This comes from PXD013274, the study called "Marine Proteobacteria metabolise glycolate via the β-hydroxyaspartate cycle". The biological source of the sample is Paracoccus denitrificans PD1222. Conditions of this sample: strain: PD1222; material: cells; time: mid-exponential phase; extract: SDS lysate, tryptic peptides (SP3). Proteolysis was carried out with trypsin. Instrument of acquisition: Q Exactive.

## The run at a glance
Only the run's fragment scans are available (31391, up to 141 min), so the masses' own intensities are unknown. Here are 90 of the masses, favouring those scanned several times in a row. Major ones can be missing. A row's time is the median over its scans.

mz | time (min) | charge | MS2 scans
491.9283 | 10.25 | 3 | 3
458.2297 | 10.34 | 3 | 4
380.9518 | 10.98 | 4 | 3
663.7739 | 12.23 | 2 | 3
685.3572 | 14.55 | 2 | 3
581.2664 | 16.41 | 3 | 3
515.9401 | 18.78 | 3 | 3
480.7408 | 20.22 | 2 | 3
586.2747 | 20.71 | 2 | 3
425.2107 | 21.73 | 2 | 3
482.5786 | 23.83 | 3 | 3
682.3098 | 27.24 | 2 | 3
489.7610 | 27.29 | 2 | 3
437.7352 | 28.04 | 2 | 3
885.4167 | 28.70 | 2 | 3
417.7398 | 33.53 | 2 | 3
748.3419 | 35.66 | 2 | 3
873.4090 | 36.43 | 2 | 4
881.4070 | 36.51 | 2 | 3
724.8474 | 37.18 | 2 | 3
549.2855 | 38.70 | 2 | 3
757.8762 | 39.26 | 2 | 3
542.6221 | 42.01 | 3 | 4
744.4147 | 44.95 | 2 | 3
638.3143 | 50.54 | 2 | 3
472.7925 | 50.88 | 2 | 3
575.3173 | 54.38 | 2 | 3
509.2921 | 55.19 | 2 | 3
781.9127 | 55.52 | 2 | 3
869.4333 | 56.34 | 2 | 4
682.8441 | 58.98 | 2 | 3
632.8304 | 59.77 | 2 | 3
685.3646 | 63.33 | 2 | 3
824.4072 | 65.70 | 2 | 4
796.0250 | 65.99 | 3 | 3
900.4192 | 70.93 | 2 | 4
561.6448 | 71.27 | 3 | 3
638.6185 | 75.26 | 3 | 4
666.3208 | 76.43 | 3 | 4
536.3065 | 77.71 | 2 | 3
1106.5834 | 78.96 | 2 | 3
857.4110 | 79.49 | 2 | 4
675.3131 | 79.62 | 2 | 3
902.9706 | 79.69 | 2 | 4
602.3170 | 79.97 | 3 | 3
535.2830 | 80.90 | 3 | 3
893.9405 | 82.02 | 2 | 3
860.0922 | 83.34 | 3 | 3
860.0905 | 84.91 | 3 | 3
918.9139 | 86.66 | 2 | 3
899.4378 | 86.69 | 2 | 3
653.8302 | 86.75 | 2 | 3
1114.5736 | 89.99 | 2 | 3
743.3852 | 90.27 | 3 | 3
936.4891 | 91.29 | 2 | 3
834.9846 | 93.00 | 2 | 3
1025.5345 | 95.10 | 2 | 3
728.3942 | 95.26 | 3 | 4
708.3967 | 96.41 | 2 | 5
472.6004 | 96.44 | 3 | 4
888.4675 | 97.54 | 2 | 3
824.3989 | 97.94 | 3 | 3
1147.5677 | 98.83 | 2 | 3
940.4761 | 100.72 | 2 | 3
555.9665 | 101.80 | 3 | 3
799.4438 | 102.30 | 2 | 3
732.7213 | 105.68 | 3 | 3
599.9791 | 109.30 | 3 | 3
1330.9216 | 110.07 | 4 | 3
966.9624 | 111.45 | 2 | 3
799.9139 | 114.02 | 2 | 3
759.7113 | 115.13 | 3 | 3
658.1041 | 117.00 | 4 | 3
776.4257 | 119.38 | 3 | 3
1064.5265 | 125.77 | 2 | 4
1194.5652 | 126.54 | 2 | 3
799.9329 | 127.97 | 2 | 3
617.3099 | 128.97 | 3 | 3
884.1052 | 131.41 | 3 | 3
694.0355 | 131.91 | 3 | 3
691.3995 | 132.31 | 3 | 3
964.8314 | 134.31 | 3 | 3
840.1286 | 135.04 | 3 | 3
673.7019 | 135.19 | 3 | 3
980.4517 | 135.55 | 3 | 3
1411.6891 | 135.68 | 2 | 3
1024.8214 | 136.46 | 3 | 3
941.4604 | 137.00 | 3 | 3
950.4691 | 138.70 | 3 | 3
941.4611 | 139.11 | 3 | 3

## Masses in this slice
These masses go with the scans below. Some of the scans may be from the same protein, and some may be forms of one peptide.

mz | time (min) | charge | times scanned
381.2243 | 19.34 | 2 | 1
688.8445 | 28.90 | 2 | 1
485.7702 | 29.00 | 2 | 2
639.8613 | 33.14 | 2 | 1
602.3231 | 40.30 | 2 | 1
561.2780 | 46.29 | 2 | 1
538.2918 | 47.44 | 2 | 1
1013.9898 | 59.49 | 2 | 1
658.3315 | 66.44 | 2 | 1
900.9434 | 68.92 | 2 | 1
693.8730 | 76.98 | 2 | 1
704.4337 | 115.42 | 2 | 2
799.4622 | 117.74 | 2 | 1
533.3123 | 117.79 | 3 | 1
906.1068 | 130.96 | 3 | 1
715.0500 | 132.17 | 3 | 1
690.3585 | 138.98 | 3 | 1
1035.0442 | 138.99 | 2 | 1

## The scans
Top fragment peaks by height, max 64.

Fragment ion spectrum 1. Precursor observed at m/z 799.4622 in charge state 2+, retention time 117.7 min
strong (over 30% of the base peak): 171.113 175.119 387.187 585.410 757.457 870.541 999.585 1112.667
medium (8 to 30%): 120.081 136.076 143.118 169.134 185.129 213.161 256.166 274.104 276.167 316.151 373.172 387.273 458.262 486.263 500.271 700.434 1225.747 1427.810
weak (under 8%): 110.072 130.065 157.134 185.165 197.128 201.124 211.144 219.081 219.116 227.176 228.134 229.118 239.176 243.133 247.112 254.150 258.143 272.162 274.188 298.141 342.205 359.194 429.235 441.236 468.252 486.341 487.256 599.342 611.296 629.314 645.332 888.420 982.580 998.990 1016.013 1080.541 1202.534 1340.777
Possible identities:
#1 VASDLLELGDVVLVR, 0.99
From: Penicillin-binding protein 1A (Pden_1816, A1B319)
Annotation:
a2: 143.118
b2: 171.113
y1: 175.119
internal VL-28: 185.165
internal DL-28: 201.124
internal VL: 213.161
internal LL: 227.176
internal DL: 229.118
internal LE: 243.133
b3: 258.143
internal ASD: 274.104
y2: 274.188
internal SDL-18: 298.141
internal SDL: 316.151
internal DLL: 342.205
b4: 373.172
internal ASDL: 387.187
y3: 387.273
internal SDLL: 429.235
y4: 486.341
y5: 585.410
b6: 599.342
y6: 700.434
y7: 757.457
y8: 870.541
y9: 999.585
y10: 1112.667
y11: 1225.747
y12: 1340.777
y13: 1427.810

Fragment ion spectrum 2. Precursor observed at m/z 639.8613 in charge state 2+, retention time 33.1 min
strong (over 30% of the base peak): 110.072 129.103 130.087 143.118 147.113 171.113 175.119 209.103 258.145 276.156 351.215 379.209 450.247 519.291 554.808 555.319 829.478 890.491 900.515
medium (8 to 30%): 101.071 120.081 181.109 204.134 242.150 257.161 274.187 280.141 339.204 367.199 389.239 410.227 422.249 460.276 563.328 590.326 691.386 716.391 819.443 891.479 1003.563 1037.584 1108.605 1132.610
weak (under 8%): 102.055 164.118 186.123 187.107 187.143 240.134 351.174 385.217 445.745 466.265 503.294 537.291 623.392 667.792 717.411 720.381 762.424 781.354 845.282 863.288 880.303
Possible identities:
#1 VAAHALQQALEK, 0.99
From: Penicillin-binding protein 1A (Pden_1816, A1B319)
Annotation:
imm. Q: 101.071
imm. E: 102.055
imm. H: 110.072
y1-18: 129.103
y1-17: 130.087
a2: 143.118
y1: 147.113
b2: 171.113
internal AH-28: 181.109
internal AH: 209.103
b3: 242.150
y2-18: 258.145
y2: 276.156
internal AAH: 280.141
a4: 351.215
b4: 379.209
y3: 389.239
b8^2: 410.227
a5: 422.249
b9^2: 445.745
b5: 450.247
y4: 460.276
y9^2: 519.291
y10^2: 554.808
b6: 563.328
y11^2: 590.326
b7: 691.386
y6: 716.391
b8: 819.443
y7: 829.478
b9: 890.491
y8: 900.515
b10: 1003.563
y9: 1037.584
y10: 1108.605
b11: 1132.610

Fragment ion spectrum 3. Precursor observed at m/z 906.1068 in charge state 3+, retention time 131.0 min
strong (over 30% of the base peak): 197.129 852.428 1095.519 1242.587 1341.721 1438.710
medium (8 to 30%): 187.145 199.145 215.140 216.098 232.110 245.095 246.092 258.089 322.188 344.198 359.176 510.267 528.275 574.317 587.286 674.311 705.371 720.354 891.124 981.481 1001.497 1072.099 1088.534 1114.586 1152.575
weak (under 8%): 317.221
Possible identities:
#1 TLGANAYGGTLC[Carbamidomethyl]VPVFNEFMQEAVK, 0.90
From: Penicillin-binding protein 1A (Pden_1816, A1B319)
Annotation:
a2: 187.145
b2-18: 197.129
b2: 215.140
internal GGT: 216.098
y3: 317.221
internal PVF: 344.198
b6-18: 510.267
b6: 528.275
y5: 574.317
internal PVFNE: 587.286
b7-17: 674.311
y6: 705.371
y7: 852.428
y8: 981.481
b11-18: 1001.497
y9: 1095.519
y10: 1242.587
y12: 1438.710

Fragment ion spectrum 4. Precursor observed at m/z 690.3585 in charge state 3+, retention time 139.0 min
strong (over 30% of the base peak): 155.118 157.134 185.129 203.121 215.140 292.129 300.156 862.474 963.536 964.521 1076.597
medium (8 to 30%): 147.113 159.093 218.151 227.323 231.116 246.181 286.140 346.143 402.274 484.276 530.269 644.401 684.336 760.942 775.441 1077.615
Possible identities:
#1 VMDAITAYQLTSMLEGVVK, 0.99
From: Penicillin-binding protein 1A (Pden_1816, A1B319)
Annotation:
y1: 147.113
internal AI-28: 157.134
internal AI: 185.129
a2: 203.121
internal IT: 215.140
b2: 231.116
y2: 246.181
internal EGV: 286.140
internal YQ: 292.129
internal DAI: 300.156
b3: 346.143
y4: 402.274
b5: 530.269
y6: 644.401
b7-18: 684.336
y7: 775.441
y8: 862.474
y9: 963.536
y10: 1076.597

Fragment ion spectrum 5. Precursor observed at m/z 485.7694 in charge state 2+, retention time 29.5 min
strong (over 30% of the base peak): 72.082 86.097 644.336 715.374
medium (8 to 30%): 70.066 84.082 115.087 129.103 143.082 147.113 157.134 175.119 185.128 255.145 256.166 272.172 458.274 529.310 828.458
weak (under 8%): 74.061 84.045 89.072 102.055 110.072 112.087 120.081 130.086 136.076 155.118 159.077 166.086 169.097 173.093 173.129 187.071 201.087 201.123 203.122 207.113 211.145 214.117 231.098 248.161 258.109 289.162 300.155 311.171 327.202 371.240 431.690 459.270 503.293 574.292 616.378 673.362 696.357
Possible identities:
#1 AALADASVPR, 0.99
From: Penicillin-binding protein 1A (Pden_1816, A1B319)
Annotation:
imm. P: 70.066
imm. V: 72.082
imm. L/I: 86.097
imm. R-17: 112.087
a2: 115.087
b2: 143.082
internal AL-28: 157.134
internal AS: 159.077
y1: 175.119
internal AL: 185.128
internal AD: 187.071
y2-17: 255.145
b3: 256.166
internal ADA: 258.109
y2: 272.172
internal LAD: 300.155
b4: 327.202
y3: 371.240
y4: 458.274
y5: 529.310
y6: 644.336
y7: 715.374
y8: 828.458

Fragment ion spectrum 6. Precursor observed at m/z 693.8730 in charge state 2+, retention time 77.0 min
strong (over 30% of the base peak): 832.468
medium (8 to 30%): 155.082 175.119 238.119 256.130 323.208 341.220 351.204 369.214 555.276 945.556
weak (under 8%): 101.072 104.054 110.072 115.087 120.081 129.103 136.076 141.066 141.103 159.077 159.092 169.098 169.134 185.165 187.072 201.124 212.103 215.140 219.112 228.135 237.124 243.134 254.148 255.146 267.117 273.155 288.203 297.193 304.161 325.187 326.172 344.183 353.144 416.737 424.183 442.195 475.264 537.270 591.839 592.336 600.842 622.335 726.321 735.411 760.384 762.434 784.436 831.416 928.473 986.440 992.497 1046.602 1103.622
Possible identities:
#1 ADPGTLPLFTQAR, 0.99
From: Penicillin-binding protein 1A (Pden_1816, A1B319)
Annotation:
imm. Q: 101.072
imm. F: 120.081
internal PG: 155.082
a2: 159.077
y1: 175.119
b2: 187.072
internal TL: 215.140
a3: 256.130
internal PGTL: 369.214
y7^2: 416.737
b5-18: 424.183
b5: 442.195
y4: 475.264
b6-18: 537.270
b6: 555.276
y11-18^2: 591.839
y11-17^2: 592.336
y11^2: 600.842
y5: 622.335
y6: 735.411
y7: 832.468
y8: 945.556
y9: 1046.602
y10: 1103.622

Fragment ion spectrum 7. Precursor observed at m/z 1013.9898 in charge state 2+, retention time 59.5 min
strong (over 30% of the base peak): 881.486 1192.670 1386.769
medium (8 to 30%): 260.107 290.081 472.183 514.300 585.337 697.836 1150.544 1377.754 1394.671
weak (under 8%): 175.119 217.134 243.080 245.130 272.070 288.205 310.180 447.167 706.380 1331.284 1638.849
Possible identities:
#1 EC[Carbamidomethyl]VTC[Carbamidomethyl]GQPTLPAGAAPEIR, 0.99
From: Penicillin-binding protein 1A (Pden_1816, A1B319)
Annotation:
y1: 175.119
internal C[Carbamidomethyl]V: 260.107
b2-18: 272.070
y2: 288.205
b2: 290.081
internal TC[Carbamidomethyl]GQ: 447.167
b4-18: 472.183
y4: 514.300
y5: 585.337
y9: 881.486
y12: 1192.670
y14: 1377.754

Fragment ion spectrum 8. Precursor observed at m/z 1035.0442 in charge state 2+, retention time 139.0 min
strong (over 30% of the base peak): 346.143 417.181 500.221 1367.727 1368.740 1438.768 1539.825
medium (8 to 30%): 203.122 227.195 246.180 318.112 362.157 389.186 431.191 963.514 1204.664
The same neutral mass as scan 4, at another charge and at about the same time. The peaks in common include scan 4's b3, y2 and y9.
Possible identities:
#1 VMDAITAYQLTSMLEGVVK, 0.90
From: Penicillin-binding protein 1A (Pden_1816, A1B319)
Annotation:
a2: 203.122
y2: 246.180
internal MDA: 318.112
b3: 346.143
a4: 389.186
b4: 417.181
y9: 963.514
y11: 1204.664
y12: 1367.727
y13: 1438.768
y14: 1539.825

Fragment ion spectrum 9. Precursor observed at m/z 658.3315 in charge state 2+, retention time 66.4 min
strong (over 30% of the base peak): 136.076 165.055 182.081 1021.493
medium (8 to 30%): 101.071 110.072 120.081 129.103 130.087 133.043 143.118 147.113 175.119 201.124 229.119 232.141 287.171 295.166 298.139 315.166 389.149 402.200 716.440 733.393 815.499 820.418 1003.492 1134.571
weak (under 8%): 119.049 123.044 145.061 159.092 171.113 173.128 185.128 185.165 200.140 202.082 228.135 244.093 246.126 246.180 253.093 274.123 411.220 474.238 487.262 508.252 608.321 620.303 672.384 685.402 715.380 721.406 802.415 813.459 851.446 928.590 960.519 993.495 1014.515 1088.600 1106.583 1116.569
Possible identities:
#1 KADFGTLSSGGLY, 0.98
From: Penicillin-binding protein 1A (Pden_1816, A1B319)
Annotation:
imm. F: 120.081
imm. Y: 136.076
internal GL-28: 143.118
internal SG: 145.061
internal GL: 171.113
internal LS-28: 173.128
y1: 182.081
b2: 200.140
internal LS: 201.124
internal SGG: 202.082
internal GGL: 228.135
a3: 287.171
y2: 295.166
b3-17: 298.139
b3: 315.166
b8-17^2: 402.200
b6: 620.303
b7-18: 715.380
b7: 733.393
b8-18: 802.415
b8: 820.418
a11: 993.495
b11-18: 1003.492
b11: 1021.493
a12: 1106.583
b12-18: 1116.569
b12: 1134.571
Looks chimeric with: AGDIFQVVPSQR (2+), giving y1 175.119, b3 244.093, y4 487.262, y6 685.402, y7 813.459, y8 960.519

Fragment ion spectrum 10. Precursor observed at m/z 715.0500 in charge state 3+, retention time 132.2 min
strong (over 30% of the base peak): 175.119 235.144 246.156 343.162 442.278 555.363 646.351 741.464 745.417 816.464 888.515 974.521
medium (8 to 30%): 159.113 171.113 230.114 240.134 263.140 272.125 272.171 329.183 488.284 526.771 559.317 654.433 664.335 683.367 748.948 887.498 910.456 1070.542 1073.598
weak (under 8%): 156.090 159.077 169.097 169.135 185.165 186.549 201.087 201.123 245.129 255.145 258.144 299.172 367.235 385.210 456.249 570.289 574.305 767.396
Possible identities:
#1 AAEALNLTQSAVSAAVSALEAR, 0.99
From: Transcriptional regulator, LysR family (Pden_4369, A1BA89)
Annotation:
internal SA: 159.077
internal AV: 171.113
y1: 175.119
internal AE: 201.087
internal TQ: 230.114
internal SAV-18: 240.134
y2: 246.156
internal SAV: 258.144
b3: 272.125
internal ALN: 299.172
internal NLT: 329.183
b4: 343.162
internal AEAL: 385.210
b5: 456.249
y4: 488.284
y5: 559.317
b6: 570.289
y6: 646.351
b7: 683.367
y7: 745.417
b8-17: 767.396
y8: 816.464
y9: 887.498
y10: 974.521
b11: 1070.542
y11: 1073.598

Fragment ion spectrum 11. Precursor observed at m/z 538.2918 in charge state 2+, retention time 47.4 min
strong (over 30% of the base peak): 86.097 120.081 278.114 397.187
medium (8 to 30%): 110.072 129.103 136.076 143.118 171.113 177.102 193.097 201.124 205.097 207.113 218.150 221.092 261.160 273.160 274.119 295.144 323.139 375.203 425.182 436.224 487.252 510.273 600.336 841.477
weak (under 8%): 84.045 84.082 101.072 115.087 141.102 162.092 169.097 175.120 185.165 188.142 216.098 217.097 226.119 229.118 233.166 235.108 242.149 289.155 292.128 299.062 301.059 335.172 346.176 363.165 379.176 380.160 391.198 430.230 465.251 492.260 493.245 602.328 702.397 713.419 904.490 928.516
Possible identities:
#1 FSGAILGPDAK, 0.99
From: Penicillin-binding protein 1A (Pden_1816, A1B319)
Annotation:
imm. K-17: 84.082
imm. L/I: 86.097
imm. F: 120.081
y1-18: 129.103
internal LG-28: 143.118
internal LG: 171.113
y2-17: 201.124
a2: 207.113
internal SGA: 216.098
b2-18: 217.097
y2: 218.150
b2: 235.108
internal GAI: 242.149
b3-18: 274.119
b3: 292.128
a4: 335.172
b4: 363.165
y4: 430.230
y5: 487.252
y6: 600.336
y7: 713.419
y9: 841.477
y10: 928.516

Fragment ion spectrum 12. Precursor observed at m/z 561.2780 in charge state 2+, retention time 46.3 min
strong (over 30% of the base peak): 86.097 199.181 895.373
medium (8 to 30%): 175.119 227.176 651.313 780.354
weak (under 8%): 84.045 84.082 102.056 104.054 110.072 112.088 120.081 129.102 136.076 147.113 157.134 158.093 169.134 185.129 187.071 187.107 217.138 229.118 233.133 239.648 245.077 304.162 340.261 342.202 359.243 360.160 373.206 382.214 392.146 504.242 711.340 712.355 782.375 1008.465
Possible identities:
#1 LIDEFAEER, 0.99
From: Penicillin-binding protein 1A (Pden_1816, A1B319)
Annotation:
imm. E-18: 84.045
imm. L/I: 86.097
imm. E: 102.056
imm. R-17: 112.088
imm. F: 120.081
y1-17: 158.093
y1: 175.119
a2: 199.181
b2: 227.176
internal ID: 229.118
internal DE: 245.077
y2: 304.162
b3: 342.202
internal DEF: 392.146
y4: 504.242
y5: 651.313
y6: 780.354
y7: 895.373
y8: 1008.465

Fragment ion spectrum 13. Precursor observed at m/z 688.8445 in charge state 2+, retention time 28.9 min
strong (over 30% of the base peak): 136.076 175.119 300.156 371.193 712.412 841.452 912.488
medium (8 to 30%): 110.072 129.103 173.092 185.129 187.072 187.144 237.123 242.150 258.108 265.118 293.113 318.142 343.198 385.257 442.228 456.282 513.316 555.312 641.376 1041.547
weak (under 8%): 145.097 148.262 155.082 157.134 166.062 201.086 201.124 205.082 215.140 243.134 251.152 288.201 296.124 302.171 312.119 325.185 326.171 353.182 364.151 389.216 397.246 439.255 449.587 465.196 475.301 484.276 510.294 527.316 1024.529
Possible identities:
#1 ATYEAEAQQPLR, 0.99
From: Penicillin-binding protein 1A (Pden_1816, A1B319)
Annotation:
imm. Y: 136.076
a2: 145.097
b2-18: 155.082
b2: 173.092
y1: 175.119
internal EA: 201.086
internal TY-28: 237.123
internal TY: 265.118
y2: 288.201
internal YE: 293.113
b3-18: 318.142
internal YEA: 364.151
y3: 385.257
b4: 465.196
y4: 513.316
y5: 641.376
y6: 712.412
y7: 841.452
y8: 912.488
y9: 1041.547

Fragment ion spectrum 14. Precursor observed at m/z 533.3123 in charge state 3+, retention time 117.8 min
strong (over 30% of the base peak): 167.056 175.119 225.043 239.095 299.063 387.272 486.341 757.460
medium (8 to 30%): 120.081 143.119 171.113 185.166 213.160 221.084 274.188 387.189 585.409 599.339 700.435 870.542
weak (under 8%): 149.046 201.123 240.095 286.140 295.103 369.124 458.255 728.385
Same neutral mass as scan 1, at another charge and at about the same time. Recurring here: scan 1's y1, y2, y3, y4, y5, y6, y7 and y8.
Possible identities:
#1 VASDLLELGDVVLVR, 0.99
From: Penicillin-binding protein 1A (Pden_1816, A1B319)
Annotation:
a2: 143.119
b2: 171.113
y1: 175.119
internal VL-28: 185.166
internal VL: 213.160
y2: 274.188
internal LGD: 286.140
internal ASDL: 387.189
y3: 387.272
y4: 486.341
y5: 585.409
b6: 599.339
y6: 700.435
b7: 728.385
y7: 757.460
y8: 870.542

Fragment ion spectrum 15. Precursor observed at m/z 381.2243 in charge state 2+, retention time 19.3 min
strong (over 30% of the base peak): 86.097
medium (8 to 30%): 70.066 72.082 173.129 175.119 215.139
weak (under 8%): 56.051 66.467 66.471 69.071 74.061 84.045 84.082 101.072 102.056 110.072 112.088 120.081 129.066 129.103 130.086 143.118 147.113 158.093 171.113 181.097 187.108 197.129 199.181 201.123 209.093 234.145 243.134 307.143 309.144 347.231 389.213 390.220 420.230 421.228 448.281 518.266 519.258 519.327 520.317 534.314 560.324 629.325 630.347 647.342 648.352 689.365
Possible identities:
#1 LEATLSK, 0.99
From: Penicillin-binding protein 1A (Pden_1816, A1B319)
Annotation:
imm. T: 74.061
imm. E-18: 84.045
imm. K-17: 84.082
imm. L/I: 86.097
imm. E: 102.056
y1-18: 129.103
y1-17: 130.086
y1: 147.113
internal LS-28: 173.129
internal LS: 201.123
a2: 215.139
y2: 234.145
b2: 243.134
y3: 347.231
y4: 448.281
y6-18: 630.347
y6: 648.352

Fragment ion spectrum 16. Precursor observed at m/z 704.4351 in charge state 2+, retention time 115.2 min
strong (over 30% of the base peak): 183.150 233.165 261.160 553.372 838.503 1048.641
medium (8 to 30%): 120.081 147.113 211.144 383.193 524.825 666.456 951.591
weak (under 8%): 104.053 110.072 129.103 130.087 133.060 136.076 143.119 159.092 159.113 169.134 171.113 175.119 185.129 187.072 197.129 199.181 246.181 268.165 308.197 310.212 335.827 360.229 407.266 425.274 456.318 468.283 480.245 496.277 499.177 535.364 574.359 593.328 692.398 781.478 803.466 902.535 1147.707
Possible identities:
#1 IFVPIGDIPPLVK, 0.99
From: Penicillin-binding protein 1A (Pden_1816, A1B319)
Annotation:
imm. F: 120.081
y1-18: 129.103
y1-17: 130.087
internal IG-28: 143.119
y1: 147.113
internal VP-28: 169.134
internal IG: 171.113
internal PI-28: 183.150
internal VP: 197.129
internal PI: 211.144
a2: 233.165
y2: 246.181
b2: 261.160
internal PIG: 268.165
internal IPP: 308.197
internal VPI: 310.212
b3: 360.229
internal PIGD: 383.193
internal PPLV: 407.266
y4: 456.318
internal PIGDI: 496.277
y10^2: 524.825
y5: 553.372
y11^2: 574.359
internal PIGDIP: 593.328
y6: 666.456
y7: 781.478
y8: 838.503
y9: 951.591
y10: 1048.641
y11: 1147.707

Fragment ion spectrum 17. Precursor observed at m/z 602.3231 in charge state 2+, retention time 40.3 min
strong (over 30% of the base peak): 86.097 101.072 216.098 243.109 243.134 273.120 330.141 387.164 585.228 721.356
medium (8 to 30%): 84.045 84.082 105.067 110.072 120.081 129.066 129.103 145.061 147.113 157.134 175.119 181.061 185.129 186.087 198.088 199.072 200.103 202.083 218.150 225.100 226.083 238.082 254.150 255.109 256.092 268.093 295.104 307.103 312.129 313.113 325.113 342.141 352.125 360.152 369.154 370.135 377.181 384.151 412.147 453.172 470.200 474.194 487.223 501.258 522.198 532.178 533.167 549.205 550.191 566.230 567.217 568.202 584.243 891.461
Possible identities:
#1 IAQGIGMDTVAK, 0.90
From: Penicillin-binding protein 1A (Pden_1816, A1B319)
Annotation:
imm. Q-17: 84.045
imm. K-17: 84.082
imm. L/I: 86.097
imm. Q: 101.072
y1-18: 129.103
y1: 147.113
a2: 157.134
b2: 185.129
y2: 218.150
y10-18^2: 501.258
y7: 721.356
y9: 891.461

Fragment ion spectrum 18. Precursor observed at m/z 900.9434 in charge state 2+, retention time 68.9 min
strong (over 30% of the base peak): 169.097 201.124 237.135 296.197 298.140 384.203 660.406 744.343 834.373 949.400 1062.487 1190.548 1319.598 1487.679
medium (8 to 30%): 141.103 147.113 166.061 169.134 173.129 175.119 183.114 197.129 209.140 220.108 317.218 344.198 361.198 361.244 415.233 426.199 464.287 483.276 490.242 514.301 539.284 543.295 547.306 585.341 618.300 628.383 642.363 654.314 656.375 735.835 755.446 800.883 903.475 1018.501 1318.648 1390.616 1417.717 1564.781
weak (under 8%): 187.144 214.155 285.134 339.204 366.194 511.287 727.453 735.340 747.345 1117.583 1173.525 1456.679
Possible identities:
#1 VTIPAEQLDSEQEWR, 0.99
From: Penicillin-binding protein 1A (Pden_1816, A1B319)
Annotation:
internal PA-28: 141.103
internal PA: 169.097
a2: 173.129
y1: 175.119
b2-18: 183.114
b2: 201.124
b3-18: 296.197
internal PAE: 298.140
y2: 361.198
internal PAEQ: 426.199
b5-18: 464.287
y3: 490.242
internal PAEQL: 539.284
y4: 618.300
internal PAEQLD: 654.314
y12-18^2: 735.340
y12-17^2: 735.835
y12^2: 744.343
y5: 747.345
y13^2: 800.883
y6: 834.373
y7: 949.400
y8: 1062.487
y9-17: 1173.525
y9: 1190.548
y10: 1319.598
y11: 1390.616
y12: 1487.679

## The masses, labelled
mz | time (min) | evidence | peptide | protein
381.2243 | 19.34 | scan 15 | LEATLSK | Penicillin-binding protein 1A (A1B319)
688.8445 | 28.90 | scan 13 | ATYEAEAQQPLR | Penicillin-binding protein 1A (A1B319)
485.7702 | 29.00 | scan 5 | AALADASVPR | Penicillin-binding protein 1A (A1B319)
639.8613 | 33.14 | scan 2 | VAAHALQQALEK | Penicillin-binding protein 1A (A1B319)
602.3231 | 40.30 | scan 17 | IAQGIGMDTVAK | Penicillin-binding protein 1A (A1B319)
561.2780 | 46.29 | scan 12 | LIDEFAEER | Penicillin-binding protein 1A (A1B319)
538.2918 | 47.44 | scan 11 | FSGAILGPDAK | Penicillin-binding protein 1A (A1B319)
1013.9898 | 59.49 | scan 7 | EC[Carbamidomethyl]VTC[Carbamidomethyl]GQPTLPAGAAPEIR | Penicillin-binding protein 1A (A1B319)
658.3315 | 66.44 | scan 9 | KADFGTLSSGGLY | Penicillin-binding protein 1A (A1B319)
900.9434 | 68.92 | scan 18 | VTIPAEQLDSEQEWR | Penicillin-binding protein 1A (A1B319)
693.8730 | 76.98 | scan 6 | ADPGTLPLFTQAR | Penicillin-binding protein 1A (A1B319)
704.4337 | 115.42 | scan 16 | IFVPIGDIPPLVK | Penicillin-binding protein 1A (A1B319)
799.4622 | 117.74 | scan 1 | VASDLLELGDVVLVR | Penicillin-binding protein 1A (A1B319)
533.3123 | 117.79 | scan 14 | VASDLLELGDVVLVR | Penicillin-binding protein 1A (A1B319)
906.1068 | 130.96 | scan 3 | TLGANAYGGTLC[Carbamidomethyl]VPVFNEFMQEAVK | Penicillin-binding protein 1A (A1B319)
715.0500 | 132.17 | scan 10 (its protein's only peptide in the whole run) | AAEALNLTQSAVSAAVSALEAR | Transcriptional regulator, LysR family (A1BA89) (rests on one peptide)
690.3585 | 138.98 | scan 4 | VMDAITAYQLTSMLEGVVK | Penicillin-binding protein 1A (A1B319)
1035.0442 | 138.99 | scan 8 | VMDAITAYQLTSMLEGVVK | Penicillin-binding protein 1A (A1B319)

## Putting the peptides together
- Scans 1, 2, 3, 4, 5, 6, 7, 8, 9, 11, 12, 13, 14, 15, 16, 17 and 18: 15 peptides of Penicillin-binding protein 1A (Pden_1816, A1B319). These scans cover residues 62-70, 72-84, 156-162, 244-255, 310-321, 334-358, 412-426, 552-563, 629-647, 653-671, 719-743, 764-774, 802-814 and 833-845 of its 845 residues.